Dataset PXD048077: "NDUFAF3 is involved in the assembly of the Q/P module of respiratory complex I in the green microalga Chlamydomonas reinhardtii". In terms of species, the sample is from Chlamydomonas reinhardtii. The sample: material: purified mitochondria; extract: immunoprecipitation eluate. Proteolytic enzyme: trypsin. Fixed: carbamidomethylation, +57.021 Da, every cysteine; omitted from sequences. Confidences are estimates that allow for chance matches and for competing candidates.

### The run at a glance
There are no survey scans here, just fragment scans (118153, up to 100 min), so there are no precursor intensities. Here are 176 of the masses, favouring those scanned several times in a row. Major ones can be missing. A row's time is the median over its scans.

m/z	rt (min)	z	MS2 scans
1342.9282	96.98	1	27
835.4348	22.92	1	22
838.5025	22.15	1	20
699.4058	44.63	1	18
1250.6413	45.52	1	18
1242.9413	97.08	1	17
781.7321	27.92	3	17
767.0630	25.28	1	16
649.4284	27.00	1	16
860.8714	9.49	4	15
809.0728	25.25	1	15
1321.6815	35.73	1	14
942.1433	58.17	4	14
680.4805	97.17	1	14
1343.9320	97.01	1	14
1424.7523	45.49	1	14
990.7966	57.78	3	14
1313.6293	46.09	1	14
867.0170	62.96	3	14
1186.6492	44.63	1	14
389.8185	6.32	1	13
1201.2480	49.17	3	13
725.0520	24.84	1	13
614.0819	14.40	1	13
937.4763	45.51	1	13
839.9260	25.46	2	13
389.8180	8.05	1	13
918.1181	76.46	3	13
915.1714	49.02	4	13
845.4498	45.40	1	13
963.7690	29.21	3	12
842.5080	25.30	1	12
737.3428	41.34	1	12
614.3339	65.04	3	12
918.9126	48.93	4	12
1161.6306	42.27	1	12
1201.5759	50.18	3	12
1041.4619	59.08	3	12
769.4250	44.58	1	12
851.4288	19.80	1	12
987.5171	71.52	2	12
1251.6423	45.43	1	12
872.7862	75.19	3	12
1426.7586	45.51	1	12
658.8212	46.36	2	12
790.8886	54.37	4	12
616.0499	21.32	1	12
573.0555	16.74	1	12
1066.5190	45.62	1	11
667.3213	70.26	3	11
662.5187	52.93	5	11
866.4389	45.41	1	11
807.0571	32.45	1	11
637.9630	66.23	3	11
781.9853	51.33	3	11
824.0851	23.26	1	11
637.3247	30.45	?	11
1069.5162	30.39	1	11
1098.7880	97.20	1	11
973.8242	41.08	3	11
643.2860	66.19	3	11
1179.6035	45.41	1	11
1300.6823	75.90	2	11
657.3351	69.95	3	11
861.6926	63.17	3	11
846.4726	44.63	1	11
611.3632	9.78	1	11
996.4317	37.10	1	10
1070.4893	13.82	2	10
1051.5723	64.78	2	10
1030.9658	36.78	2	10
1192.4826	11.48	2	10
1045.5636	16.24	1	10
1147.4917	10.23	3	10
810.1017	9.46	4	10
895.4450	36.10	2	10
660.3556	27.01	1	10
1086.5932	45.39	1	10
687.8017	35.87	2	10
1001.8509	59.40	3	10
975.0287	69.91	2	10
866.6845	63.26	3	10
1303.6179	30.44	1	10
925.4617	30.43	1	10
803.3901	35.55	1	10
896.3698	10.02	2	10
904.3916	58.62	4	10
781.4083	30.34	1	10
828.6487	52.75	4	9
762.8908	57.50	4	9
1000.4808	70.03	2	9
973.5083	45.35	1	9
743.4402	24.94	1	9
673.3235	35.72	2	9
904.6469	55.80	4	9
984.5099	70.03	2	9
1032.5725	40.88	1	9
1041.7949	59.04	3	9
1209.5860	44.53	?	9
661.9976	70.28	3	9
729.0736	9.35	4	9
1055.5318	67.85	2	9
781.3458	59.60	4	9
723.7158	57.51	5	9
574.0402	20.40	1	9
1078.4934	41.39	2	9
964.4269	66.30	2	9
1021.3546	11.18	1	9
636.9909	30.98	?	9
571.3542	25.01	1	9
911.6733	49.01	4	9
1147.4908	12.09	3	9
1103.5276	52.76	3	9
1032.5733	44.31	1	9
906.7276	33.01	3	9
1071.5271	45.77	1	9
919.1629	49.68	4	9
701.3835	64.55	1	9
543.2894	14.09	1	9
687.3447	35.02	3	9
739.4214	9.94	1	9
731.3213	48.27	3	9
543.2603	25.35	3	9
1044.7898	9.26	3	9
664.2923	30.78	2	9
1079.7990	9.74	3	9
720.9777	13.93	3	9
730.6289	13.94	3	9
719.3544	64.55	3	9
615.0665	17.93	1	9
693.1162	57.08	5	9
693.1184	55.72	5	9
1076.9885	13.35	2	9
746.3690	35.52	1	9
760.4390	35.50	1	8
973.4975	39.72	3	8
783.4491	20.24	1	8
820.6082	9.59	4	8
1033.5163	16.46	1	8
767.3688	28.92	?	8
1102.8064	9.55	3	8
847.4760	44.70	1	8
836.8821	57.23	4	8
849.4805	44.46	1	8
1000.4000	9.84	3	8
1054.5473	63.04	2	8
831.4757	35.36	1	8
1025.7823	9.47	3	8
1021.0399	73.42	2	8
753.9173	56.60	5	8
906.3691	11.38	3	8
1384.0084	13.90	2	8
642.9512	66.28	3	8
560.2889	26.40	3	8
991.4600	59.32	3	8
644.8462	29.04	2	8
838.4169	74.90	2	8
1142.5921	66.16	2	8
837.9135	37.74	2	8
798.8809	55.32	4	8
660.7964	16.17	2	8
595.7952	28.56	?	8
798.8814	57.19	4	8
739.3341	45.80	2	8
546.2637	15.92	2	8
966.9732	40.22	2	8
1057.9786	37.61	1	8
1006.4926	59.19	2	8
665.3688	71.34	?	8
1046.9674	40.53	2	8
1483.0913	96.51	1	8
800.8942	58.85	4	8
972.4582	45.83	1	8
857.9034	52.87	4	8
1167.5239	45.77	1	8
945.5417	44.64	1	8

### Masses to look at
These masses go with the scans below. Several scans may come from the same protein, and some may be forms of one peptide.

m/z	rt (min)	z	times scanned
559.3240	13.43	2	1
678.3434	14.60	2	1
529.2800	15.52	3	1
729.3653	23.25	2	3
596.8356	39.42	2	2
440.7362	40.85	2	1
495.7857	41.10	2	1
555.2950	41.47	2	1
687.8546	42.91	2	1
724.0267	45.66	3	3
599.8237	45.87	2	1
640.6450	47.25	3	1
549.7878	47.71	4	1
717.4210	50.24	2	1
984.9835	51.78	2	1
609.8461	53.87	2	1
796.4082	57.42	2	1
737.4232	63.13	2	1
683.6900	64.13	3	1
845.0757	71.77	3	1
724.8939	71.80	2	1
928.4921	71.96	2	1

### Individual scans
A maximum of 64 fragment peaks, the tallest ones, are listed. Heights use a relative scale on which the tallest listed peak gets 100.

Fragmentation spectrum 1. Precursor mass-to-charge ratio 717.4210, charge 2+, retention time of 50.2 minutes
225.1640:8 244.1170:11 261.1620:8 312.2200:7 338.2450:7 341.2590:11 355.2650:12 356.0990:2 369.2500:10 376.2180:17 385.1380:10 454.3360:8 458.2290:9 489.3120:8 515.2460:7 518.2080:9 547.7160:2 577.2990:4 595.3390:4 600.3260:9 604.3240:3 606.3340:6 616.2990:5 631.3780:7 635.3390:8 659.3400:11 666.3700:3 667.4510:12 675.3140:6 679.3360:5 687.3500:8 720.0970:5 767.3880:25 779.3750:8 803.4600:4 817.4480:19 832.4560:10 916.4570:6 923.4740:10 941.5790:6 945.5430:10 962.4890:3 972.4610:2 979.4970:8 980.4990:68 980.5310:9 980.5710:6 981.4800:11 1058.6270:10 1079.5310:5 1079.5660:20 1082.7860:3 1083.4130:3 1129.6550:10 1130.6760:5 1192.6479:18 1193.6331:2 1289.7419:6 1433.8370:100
Peak identities: 376.2180 is y4, 489.3120 is y5, 604.3240 is y6, 767.3880 is y7, 923.4740 is y9, 980.4990 is y10, 1079.5660 is y11, 1192.6479 is y12, 355.2650 is b3, 454.3360 is b4, 667.4510 is b7, 945.5430 is b9, 1058.6270 is b10, 1129.6550 is b11, 962.4890 is y10-H2O, 225.1640 is b2-NH3, 338.2450 is b3-NH3, 1433.8370 is precursor
Sequence: LKIVGGVYDLATGK, 99%

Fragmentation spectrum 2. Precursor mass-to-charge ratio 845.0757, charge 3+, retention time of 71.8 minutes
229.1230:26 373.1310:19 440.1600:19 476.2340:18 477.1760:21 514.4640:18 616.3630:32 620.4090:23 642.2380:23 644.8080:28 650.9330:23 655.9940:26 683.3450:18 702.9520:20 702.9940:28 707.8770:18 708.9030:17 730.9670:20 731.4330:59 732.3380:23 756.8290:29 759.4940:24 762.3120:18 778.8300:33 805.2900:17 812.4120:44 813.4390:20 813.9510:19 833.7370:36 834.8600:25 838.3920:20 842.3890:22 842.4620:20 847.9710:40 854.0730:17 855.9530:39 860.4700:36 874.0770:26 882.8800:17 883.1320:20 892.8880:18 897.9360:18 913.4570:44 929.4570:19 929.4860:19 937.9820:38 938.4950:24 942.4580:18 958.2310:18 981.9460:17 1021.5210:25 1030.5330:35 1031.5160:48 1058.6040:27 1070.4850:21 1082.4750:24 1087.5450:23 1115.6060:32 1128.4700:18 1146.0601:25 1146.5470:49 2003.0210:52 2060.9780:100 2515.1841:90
Peak identities: 731.4330 is y7, 860.4700 is y8, 1058.6040 is y10, 855.9530 is y16^2, 2003.0210 is y18, 1030.5330 is y19^2, 842.4620 is y8-H2O, 1021.5210 is y19-H2O^2, 642.2380 is b6-H2O, 805.2900 is b7-H2O, 778.8300 is b14-H2O^2, 892.8880 is b16-H2O^2
Sequence: ENTEGEYSGLEHEVVEGVVESLK, 90%

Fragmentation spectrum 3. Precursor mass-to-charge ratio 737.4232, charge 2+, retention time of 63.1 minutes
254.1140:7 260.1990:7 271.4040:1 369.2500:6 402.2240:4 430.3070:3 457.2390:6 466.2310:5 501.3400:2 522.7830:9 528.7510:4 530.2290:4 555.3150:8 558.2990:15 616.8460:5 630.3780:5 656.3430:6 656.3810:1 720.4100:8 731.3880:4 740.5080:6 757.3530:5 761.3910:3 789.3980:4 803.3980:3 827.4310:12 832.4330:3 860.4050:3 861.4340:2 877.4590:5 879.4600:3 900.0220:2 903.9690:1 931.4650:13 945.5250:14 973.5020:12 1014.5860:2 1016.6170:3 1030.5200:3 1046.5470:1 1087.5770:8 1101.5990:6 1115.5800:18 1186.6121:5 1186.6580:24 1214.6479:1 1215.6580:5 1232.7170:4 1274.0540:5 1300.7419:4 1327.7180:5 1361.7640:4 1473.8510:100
Peak identities: 260.1990 is y2, 430.3070 is y4, 501.3400 is y5, 630.3780 is y6, 1014.5860 is y9, 1232.7170 is y11, 616.8460 is y11^2, 731.3880 is b7, 973.5020 is b9, 522.7830 is b10^2, 1115.5800 is b11, 558.2990 is b11^2, 1214.6479 is b12, 1327.7180 is b13, 1215.6580 is y11-NH3, 827.4310 is b8-NH3, 1186.6580 is a12
Sequence: LAGFADRLEAAVLK, 99%

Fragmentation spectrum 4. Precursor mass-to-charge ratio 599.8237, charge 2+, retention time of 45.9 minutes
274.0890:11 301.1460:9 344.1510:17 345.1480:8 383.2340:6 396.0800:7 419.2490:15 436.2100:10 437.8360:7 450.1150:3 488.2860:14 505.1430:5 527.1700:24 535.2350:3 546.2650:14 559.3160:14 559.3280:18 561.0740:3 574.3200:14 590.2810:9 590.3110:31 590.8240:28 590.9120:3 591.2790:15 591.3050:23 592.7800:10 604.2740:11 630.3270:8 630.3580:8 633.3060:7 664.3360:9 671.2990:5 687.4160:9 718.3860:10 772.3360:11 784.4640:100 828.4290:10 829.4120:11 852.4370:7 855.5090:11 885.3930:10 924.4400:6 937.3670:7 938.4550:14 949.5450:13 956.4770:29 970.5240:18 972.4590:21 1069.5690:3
Peak identities: 574.3200 is y5, 687.4160 is y6, 784.4640 is y7, 855.5090 is y8, 970.5240 is y9, 344.1510 is b3, 419.2490 is y8-H2O^2, 590.8240 is precursor-H2O^2, 591.3050 is precursor-NH3^2
Sequence: DLDAPLSLAQR, 99%

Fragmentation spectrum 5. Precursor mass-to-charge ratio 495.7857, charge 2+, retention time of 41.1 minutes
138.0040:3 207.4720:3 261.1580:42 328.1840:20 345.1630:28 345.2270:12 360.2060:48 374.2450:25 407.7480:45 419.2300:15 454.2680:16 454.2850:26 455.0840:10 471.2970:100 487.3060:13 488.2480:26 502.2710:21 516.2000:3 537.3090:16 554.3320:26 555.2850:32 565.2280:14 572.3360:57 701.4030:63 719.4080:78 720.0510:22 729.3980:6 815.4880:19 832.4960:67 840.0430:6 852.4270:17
Peak identities: 261.1580 is y2, 374.2450 is y3, 471.2970 is y4, 572.3360 is y5, 719.4080 is y6, 360.2060 is y6^2, 832.4960 is y7, 419.2300 is b4, 454.2680 is y4-NH3, 554.3320 is y5-H2O, 701.4030 is y6-H2O, 407.7480 is y7-H2O^2, 502.2710 is b5-H2O
Sequence: GTLFTPLNK, 99%

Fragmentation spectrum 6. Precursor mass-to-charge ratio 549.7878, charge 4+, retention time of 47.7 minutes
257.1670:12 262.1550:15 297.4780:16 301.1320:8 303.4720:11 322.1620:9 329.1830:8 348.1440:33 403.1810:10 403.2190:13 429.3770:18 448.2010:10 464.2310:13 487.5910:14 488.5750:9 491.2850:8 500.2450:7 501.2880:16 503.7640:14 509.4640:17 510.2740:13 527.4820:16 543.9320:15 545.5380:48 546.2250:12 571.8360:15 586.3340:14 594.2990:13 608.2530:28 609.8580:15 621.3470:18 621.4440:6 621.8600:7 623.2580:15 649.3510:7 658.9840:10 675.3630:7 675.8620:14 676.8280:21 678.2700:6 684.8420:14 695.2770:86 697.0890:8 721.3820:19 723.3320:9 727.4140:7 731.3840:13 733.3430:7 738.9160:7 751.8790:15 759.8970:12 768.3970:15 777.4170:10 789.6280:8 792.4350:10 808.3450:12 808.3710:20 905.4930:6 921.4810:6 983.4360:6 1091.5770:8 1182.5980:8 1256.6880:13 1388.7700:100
Peak identities: 262.1550 is y2, 608.2530 is y5, 695.2770 is y6, 348.1440 is y6^2, 808.3710 is y7, 727.4140 is b8, 621.3470 is b13^2, 1388.7700 is b14, 501.2880 is b15^3, 545.5380 is precursor-NH3^4
Sequence: VKATAAGQKPFAAFLSCADSR, 90%

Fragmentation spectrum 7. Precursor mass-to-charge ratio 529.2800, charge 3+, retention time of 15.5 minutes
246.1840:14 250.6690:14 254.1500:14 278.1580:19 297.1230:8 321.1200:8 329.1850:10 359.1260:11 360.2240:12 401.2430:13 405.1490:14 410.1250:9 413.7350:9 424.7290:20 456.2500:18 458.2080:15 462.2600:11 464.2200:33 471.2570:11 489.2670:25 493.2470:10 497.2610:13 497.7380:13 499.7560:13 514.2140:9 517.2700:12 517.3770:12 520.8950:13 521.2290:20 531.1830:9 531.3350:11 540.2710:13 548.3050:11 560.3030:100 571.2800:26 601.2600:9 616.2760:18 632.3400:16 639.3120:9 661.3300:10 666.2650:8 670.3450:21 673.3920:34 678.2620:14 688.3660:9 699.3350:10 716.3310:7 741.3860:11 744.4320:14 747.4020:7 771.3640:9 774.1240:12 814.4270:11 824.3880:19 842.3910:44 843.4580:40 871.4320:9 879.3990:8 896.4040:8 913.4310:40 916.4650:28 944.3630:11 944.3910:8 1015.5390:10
Peak identities: 246.1840 is y2, 360.2240 is y3, 489.2670 is y4, 560.3030 is y5, 673.3920 is y6, 744.4320 is y7, 916.4650 is y9, 1015.5390 is y10, 456.2500 is b5, 571.2800 is b6, 670.3450 is b7, 842.3910 is b9, 913.4310 is b10, 471.2570 is y4-H2O, 499.7560 is y10-NH3^2, 824.3880 is b9-H2O, 896.4040 is b10-NH3, 540.2710 is b12-H2O^2
Sequence: KAQAGDVDGAIAENVK, 99%

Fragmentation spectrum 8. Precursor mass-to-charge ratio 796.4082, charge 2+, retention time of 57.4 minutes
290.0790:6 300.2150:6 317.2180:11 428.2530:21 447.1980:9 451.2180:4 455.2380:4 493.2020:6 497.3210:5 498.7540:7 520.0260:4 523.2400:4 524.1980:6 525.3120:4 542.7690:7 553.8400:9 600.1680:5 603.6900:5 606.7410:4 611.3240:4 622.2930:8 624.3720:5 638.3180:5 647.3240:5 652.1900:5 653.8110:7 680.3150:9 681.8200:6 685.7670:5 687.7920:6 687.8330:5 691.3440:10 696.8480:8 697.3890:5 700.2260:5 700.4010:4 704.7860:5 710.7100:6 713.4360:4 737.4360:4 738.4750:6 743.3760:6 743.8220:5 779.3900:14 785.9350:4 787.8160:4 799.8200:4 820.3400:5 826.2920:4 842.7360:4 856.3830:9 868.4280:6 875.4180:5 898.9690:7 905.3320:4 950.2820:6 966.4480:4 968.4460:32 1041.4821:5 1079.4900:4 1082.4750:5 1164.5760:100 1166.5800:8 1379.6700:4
Peak identities: 968.4460 is y7, 1164.5760 is y9, 1379.6700 is y11, 428.2530 is b4, 525.3120 is b5, 624.3720 is b6, 638.3180 is y10-NH3^2, 681.8200 is y11-NH3^2
Sequence: VLSQPVLCEYLDR, 90%

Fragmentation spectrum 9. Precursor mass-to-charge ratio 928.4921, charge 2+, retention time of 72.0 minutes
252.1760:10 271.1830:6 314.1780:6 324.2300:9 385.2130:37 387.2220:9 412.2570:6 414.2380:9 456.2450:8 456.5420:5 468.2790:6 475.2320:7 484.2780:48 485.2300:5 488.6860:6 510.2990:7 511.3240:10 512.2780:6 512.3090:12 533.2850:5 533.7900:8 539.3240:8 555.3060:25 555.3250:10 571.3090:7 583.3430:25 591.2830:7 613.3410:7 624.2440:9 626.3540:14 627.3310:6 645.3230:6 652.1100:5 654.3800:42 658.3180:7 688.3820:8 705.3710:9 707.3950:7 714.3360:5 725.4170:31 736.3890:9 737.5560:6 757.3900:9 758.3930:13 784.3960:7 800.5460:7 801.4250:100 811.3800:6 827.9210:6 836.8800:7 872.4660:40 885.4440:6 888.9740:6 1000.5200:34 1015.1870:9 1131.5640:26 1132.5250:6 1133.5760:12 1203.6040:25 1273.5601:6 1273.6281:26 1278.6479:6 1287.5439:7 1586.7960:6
Peak identities: 591.2830 is y4, 801.4250 is y6, 872.4660 is y7, 1000.5200 is y8, 1131.5640 is y9, 1273.6281 is y11, 736.3890 is y13^2, 1586.7960 is y14, 385.2130 is b4, 484.2780 is b5, 583.3430 is b6, 654.3800 is b7, 725.4170 is b8, 784.3960 is y6-NH3
Sequence: AVVDVVAAMQAPITWER, 99%

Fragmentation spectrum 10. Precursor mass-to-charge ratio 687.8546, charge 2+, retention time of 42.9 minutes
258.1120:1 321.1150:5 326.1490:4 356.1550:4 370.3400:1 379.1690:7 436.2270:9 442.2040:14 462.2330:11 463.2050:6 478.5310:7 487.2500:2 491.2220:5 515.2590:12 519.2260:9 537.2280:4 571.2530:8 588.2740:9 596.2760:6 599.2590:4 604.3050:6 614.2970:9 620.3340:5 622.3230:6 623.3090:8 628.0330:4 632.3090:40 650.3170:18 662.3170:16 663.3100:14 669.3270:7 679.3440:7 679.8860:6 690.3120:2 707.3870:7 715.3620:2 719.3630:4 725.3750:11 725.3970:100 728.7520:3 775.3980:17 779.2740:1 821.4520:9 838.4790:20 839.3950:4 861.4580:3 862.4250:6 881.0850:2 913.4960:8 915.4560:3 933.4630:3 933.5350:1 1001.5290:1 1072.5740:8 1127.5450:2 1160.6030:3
Peak identities: 515.2590 is y5, 725.3970 is y7, 838.4790 is y8, 1001.5290 is y9, 1072.5740 is y10, 537.2280 is b6, 650.3170 is b7, 707.3870 is y7-H2O, 821.4520 is y8-NH3, 356.1550 is b5-H2O, 519.2260 is b6-H2O, 632.3090 is b7-H2O, 622.3230 is a7, 679.3440 is precursor-NH3^2
Sequence: GTGSAYLPLPGDAR, 90%

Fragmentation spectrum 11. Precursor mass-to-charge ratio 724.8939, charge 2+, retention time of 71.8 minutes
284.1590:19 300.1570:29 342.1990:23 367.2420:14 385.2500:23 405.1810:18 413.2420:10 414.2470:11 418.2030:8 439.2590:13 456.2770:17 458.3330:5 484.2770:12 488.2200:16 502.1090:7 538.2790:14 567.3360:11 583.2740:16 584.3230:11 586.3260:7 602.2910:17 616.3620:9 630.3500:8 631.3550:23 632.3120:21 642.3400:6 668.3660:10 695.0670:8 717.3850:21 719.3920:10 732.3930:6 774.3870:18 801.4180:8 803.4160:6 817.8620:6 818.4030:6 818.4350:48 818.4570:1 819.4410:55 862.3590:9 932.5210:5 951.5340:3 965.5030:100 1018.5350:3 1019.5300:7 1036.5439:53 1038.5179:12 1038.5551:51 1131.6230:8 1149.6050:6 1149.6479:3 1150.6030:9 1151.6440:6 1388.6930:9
Peak identities: 418.2030 is y3, 630.3500 is y5, 717.3850 is y6, 818.4350 is y7, 965.5030 is y8, 1036.5439 is y9, 1149.6050 is y10, 300.1570 is b3, 413.2420 is b4, 484.2770 is b5, 631.3550 is b6, 732.3930 is b7, 819.4410 is b8, 932.5210 is b9, 1018.5350 is y9-H2O, 1019.5300 is y9-NH3, 1131.6230 is y10-H2O, 801.4180 is b8-H2O
Sequence: ADLLAFTSLVENR, 99%

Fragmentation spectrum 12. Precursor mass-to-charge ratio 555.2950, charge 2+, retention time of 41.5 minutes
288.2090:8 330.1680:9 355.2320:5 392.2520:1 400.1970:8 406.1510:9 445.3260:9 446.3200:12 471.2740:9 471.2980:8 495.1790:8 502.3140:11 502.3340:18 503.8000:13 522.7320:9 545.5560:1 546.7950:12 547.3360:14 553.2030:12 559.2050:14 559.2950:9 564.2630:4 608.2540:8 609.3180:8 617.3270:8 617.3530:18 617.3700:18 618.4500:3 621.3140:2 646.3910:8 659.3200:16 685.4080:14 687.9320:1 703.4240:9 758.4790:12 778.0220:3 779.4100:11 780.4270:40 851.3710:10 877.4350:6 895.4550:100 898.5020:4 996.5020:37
Peak identities: 502.3340 is y4, 617.3700 is y5, 780.4270 is y6, 895.4550 is y7, 996.5020 is y8, 330.1680 is b3, 608.2540 is b5, 877.4350 is y7-H2O
Sequence: LTDYDTLLR, 99%

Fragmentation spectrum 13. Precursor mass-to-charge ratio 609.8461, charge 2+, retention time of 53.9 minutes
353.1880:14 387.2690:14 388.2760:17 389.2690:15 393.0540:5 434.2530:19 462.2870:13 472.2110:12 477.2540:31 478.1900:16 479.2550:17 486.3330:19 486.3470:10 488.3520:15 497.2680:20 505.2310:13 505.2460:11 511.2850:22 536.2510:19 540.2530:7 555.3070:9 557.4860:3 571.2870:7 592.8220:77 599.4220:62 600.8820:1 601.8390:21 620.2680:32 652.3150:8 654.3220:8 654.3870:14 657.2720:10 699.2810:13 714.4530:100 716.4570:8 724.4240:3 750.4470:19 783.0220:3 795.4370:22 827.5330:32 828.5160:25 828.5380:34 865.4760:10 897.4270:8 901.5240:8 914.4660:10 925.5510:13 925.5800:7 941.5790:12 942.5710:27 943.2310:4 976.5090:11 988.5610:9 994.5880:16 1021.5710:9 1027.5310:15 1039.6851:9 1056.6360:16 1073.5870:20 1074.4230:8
Peak identities: 387.2690 is y3, 486.3330 is y4, 599.4220 is y5, 714.4530 is y6, 827.5330 is y7, 941.5790 is y8, 505.2460 is b4, 620.2680 is b5, 462.2870 is y8-H2O^2, 914.4660 is b8-NH3, 1027.5310 is b9-NH3, 828.5380 is y7+i
Sequence: YNNLDIVVIR, 99%

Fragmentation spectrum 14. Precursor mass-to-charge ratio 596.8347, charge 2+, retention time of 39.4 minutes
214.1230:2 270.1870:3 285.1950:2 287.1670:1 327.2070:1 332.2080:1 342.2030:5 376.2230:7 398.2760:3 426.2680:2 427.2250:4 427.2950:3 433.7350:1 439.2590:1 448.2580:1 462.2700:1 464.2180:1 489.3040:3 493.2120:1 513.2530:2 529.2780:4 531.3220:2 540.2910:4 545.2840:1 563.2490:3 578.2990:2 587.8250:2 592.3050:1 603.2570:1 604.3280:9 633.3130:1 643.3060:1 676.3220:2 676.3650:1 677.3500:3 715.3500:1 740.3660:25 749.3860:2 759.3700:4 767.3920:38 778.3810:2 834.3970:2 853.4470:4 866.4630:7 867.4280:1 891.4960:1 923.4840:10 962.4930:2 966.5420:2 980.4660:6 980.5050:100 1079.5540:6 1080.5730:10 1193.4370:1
Relative to scan 1, the neutral mass is about 241.17 Da lighter. The peaks in common include that scan's y4, y5, y6, y7, y9 and y10. Moved by the same mass: scan 1's b7 to 426.2680 (b5 here).
Peak identities: 376.2230 is y4, 489.3040 is y5, 604.3280 is y6, 767.3920 is y7, 866.4630 is y8, 433.7350 is y8^2, 923.4840 is y9, 980.5050 is y10, 540.2910 is y11^2, 327.2070 is b4, 426.2680 is b5, 749.3860 is y7-H2O, 962.4930 is y10-H2O, 398.2760 is a5, 587.8250 is precursor-H2O^2
Sequence: IVGGVYDLATGK, 99%

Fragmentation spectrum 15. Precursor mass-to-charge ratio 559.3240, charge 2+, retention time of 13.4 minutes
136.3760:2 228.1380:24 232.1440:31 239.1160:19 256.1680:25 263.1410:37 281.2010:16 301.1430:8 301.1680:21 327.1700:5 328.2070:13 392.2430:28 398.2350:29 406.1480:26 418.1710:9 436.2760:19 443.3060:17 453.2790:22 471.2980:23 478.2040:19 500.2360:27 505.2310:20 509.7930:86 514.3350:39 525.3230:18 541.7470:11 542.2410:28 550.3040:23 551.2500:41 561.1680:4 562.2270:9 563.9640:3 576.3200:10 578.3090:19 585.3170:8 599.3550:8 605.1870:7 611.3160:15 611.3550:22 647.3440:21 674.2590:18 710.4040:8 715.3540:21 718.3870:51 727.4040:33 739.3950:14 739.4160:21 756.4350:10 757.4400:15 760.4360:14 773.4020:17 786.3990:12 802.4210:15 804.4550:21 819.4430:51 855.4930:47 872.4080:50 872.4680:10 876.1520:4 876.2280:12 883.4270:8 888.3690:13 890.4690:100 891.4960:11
Peak identities: 263.1410 is y2, 576.3200 is y5, 647.3440 is y6, 718.3870 is y7, 819.4430 is y8, 890.4690 is y9, 509.7930 is y10^2, 471.2980 is b5, 599.3550 is b7, 727.4040 is b8, 855.4930 is b9, 802.4210 is y8-NH3, 872.4680 is y9-H2O, 281.2010 is b3-H2O, 453.2790 is b5-H2O
Sequence: VKATAAGQKPF, 99%

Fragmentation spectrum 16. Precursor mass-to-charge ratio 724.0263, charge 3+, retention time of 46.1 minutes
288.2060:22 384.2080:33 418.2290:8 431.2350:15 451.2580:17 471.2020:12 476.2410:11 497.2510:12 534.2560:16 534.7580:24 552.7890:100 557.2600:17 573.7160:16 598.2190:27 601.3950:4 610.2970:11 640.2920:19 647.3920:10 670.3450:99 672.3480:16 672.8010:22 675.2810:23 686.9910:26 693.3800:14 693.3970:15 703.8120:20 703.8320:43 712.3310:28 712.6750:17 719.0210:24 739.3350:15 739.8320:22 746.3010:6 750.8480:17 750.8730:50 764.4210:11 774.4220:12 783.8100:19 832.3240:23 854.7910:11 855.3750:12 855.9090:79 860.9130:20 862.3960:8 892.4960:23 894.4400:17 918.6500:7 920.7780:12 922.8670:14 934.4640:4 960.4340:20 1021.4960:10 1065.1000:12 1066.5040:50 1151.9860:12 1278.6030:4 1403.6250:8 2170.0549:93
Peak identities: 288.2060 is y2, 451.2580 is y3, 693.3970 is y5, 764.4210 is y6, 892.4960 is y7, 552.7890 is y9^2, 610.2970 is y10^2, 750.8730 is y13^2, 670.3450 is b6, 384.2080 is b7^2, 476.2410 is b9^2, 1066.5040 is b10, 1278.6030 is b12, 703.8320 is b13^2, 739.3350 is b14^2, 934.4640 is b9-NH3, 739.8320 is b14^2+i
Sequence: LHAHPNPPSDPDQALEYLR, 99%

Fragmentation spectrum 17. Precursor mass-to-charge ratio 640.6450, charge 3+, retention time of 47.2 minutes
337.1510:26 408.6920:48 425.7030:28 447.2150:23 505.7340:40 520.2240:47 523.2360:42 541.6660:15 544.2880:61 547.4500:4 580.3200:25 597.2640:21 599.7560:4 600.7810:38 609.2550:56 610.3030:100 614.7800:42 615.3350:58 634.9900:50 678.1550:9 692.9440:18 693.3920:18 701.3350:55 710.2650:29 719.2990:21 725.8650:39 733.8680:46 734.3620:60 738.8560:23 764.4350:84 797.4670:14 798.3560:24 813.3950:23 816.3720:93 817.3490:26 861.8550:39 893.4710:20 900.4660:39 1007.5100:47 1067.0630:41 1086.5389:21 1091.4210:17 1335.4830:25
Against scan 16, the neutral mass is about 250.14 Da lighter. Recurring here: that scan's y5, y6 and y10^2. Moved by the same mass: that scan's b10 to 816.3720 (b8 here).
Peak identities: 580.3200 is y4, 693.3920 is y5, 764.4350 is y6, 1007.5100 is y8, 610.3030 is y10^2, 701.3350 is b7, 816.3720 is b8, 408.6920 is b8^2, 1086.5389 is y9-H2O, 798.3560 is b8-H2O, 609.2550 is internal PPSDPD
Sequence: AHPNPPSDPDQALEYLR, 90%

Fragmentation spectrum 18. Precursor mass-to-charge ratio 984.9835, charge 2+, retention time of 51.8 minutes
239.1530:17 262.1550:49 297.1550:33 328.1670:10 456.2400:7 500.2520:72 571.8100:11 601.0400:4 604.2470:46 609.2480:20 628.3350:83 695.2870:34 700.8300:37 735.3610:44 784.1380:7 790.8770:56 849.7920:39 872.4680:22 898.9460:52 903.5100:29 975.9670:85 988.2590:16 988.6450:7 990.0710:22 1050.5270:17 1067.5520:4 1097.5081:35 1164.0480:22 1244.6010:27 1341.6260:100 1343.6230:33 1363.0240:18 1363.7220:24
Against scan 6, the neutral mass is about 227.17 Da lighter. Recurring here: scan 6's y2 and y6. Moved by the same mass: that scan's b8 to 500.2520 (b6 here).
Peak identities: 262.1550 is y2, 695.2870 is y6, 1097.5081 is y10, 1244.6010 is y11, 1341.6260 is y12, 735.3610 is y13^2, 898.9460 is y17^2, 500.2520 is b6, 628.3350 is b7, 872.4680 is b9, 790.8770 is y14-NH3^2, 297.1550 is b4-H2O, 975.9670 is precursor-H2O^2
Sequence: ATAAGQKPFAAFLSCADSR, 90%

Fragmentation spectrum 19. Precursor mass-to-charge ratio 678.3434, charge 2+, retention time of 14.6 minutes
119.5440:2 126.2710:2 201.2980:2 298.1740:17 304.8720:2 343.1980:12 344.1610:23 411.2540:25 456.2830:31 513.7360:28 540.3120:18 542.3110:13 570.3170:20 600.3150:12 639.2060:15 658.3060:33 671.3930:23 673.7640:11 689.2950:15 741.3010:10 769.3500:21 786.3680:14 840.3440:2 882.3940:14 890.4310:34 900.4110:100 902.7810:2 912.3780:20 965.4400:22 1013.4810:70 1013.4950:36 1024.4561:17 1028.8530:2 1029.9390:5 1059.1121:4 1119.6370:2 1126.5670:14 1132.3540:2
Peak identities: 658.3060 is y5, 786.3680 is y6, 900.4110 is y7, 1013.4950 is y8, 1126.5670 is y9, 343.1980 is b4, 456.2830 is b5, 570.3170 is b6, 769.3500 is y6-NH3, 882.3940 is y7-H2O
Sequence: SAALINQSCHVR, 99%

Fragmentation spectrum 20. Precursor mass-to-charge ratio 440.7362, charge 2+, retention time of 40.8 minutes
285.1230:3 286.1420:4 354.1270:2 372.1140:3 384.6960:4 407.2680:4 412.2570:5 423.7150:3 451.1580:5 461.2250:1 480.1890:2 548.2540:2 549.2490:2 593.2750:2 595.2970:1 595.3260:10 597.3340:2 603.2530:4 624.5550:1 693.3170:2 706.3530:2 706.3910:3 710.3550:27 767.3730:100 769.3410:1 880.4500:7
Peak identities: 407.2680 is y3, 595.3260 is y5, 710.3550 is y6, 767.3730 is y7, 286.1420 is b3, 693.3170 is y6-NH3, 603.2530 is b6-H2O
Sequence: LGDGMFLK, 95%

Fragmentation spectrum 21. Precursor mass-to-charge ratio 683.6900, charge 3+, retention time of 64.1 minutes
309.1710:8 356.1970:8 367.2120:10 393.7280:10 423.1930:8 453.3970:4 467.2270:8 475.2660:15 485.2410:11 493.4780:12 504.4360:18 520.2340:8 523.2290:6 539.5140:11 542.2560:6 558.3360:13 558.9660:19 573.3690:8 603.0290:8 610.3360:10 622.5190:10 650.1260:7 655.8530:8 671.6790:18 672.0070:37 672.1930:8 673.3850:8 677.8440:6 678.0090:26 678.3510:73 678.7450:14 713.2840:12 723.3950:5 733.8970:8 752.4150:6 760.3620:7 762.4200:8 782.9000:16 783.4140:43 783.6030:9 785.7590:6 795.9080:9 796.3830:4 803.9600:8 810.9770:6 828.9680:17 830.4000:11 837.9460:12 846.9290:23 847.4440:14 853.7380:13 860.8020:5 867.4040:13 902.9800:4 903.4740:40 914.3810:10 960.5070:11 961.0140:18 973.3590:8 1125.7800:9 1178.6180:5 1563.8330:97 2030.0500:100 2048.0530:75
Peak identities: 558.3360 is y4, 673.3850 is y5, 393.7280 is y6^2, 475.2660 is y7^2, 733.8970 is y11^2, 1563.8330 is y12, 846.9290 is y13^2, 903.4740 is y14^2, 960.5070 is y15^2, 356.1970 is b3, 485.2410 is b4, 837.9460 is y13-H2O^2, 467.2270 is b4-H2O, 678.3510 is b6-NH3, 2048.0530 is precursor, 961.0140 is y15^2+i
Sequence: QNLEPLFEQYIN(deam)NLRR isolated at M+1, 85%; or other, 15%

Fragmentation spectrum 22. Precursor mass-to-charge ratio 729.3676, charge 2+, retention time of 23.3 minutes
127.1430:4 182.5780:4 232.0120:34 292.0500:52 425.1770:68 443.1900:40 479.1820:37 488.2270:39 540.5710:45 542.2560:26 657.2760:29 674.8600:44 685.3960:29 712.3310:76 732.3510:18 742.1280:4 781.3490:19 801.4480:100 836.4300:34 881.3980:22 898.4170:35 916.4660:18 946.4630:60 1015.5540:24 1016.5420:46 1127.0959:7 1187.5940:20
Against scan 7, the neutral mass is about 128.10 Da lighter. Shared peaks include that scan's y9 and y10. Moved by the same mass: scan 7's b6 to 443.1900 (b5 here), b7 to 542.2560 (b6 here).
Peak identities: 801.4480 is y8, 916.4660 is y9, 1015.5540 is y10, 1187.5940 is y12, 443.1900 is b5, 542.2560 is b6, 657.2760 is b7, 898.4170 is b10, 425.1770 is b5-H2O, 881.3980 is b10-NH3
Sequence: AQAGDVDGAIAENVK, 90%

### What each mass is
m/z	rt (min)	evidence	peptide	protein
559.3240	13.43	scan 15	VKATAAGQKPF	beta-CA2
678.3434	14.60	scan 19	SAALINQSCHVR	Large ribosomal subunit protein uL6 alpha-beta domain-containing protein (A8JDP4)
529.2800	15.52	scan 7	KAQAGDVDGAIAENVK	beta-CA2
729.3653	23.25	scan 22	AQAGDVDGAIAENVK	beta-CA2
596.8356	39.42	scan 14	IVGGVYDLATGK	beta-CA2
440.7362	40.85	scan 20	LGDGMFLK	Isopropylmalate dehydrogenase-like domain-containing protein (A8J6V1)
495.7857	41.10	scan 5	GTLFTPLNK	Isopropylmalate dehydrogenase-like domain-containing protein (A8J6V1)
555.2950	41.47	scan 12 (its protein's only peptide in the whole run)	LTDYDTLLR	CYTH domain-containing protein (A0A2K3D121) (rests on one peptide)
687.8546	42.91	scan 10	GTGSAYLPLPGDAR	Isopropylmalate dehydrogenase-like domain-containing protein (A8J6V1)
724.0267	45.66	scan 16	LHAHPNPPSDPDQALEYLR	beta-CA2
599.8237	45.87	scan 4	DLDAPLSLAQR	Metaxin (A0A2K3DXJ3)
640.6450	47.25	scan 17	AHPNPPSDPDQALEYLR	beta-CA2
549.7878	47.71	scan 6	VKATAAGQKPFAAFLSCADSR	beta-CA2
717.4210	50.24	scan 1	LKIVGGVYDLATGK	beta-CA2
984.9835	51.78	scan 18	ATAAGQKPFAAFLSCADSR	beta-CA2
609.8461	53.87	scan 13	YNNLDIVVIR	Isopropylmalate dehydrogenase-like domain-containing protein (A8J6V1)
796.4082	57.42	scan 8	VLSQPVLCEYLDR	Metaxin (A0A2K3DXJ3)
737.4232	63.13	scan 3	LAGFADRLEAAVLK	Isopropylmalate dehydrogenase-like domain-containing protein (A8J6V1)
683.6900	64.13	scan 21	QNLEPLFEQYIN(deam)NLRR isolated at M+1	-
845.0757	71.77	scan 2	ENTEGEYSGLEHEVVEGVVESLK	Isopropylmalate dehydrogenase-like domain-containing protein (A8J6V1)
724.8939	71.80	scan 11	ADLLAFTSLVENR	Metaxin (A0A2K3DXJ3)
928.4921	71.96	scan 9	AVVDVVAAMQAPITWER	Isopropylmalate dehydrogenase-like domain-containing protein (A8J6V1)

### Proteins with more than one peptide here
- Scans 1, 6, 7, 14, 15, 16, 17, 18 and 22: 9 peptides of Carbonic anhydrase (beta-CA2, Q39590). These scans cover residues 71-89, 112-132, 213-228 and 249-262 of its 267 residues.
- Scans 2, 3, 5, 9, 10, 13 and 20: 7 peptides of Isopropylmalate dehydrogenase-like domain-containing protein (CHLRE_17g728800v5, A8J6V1). These scans cover residues 27-40, 59-75, 112-120, 155-187, 224-231 and 338-351 of its 384 residues.
- Scans 4, 8 and 11: 3 peptides of Metaxin (CHLRE_03g177900v5, A0A2K3DXJ3). These scans cover residues 87-110 and 223-235 of its 346 residues.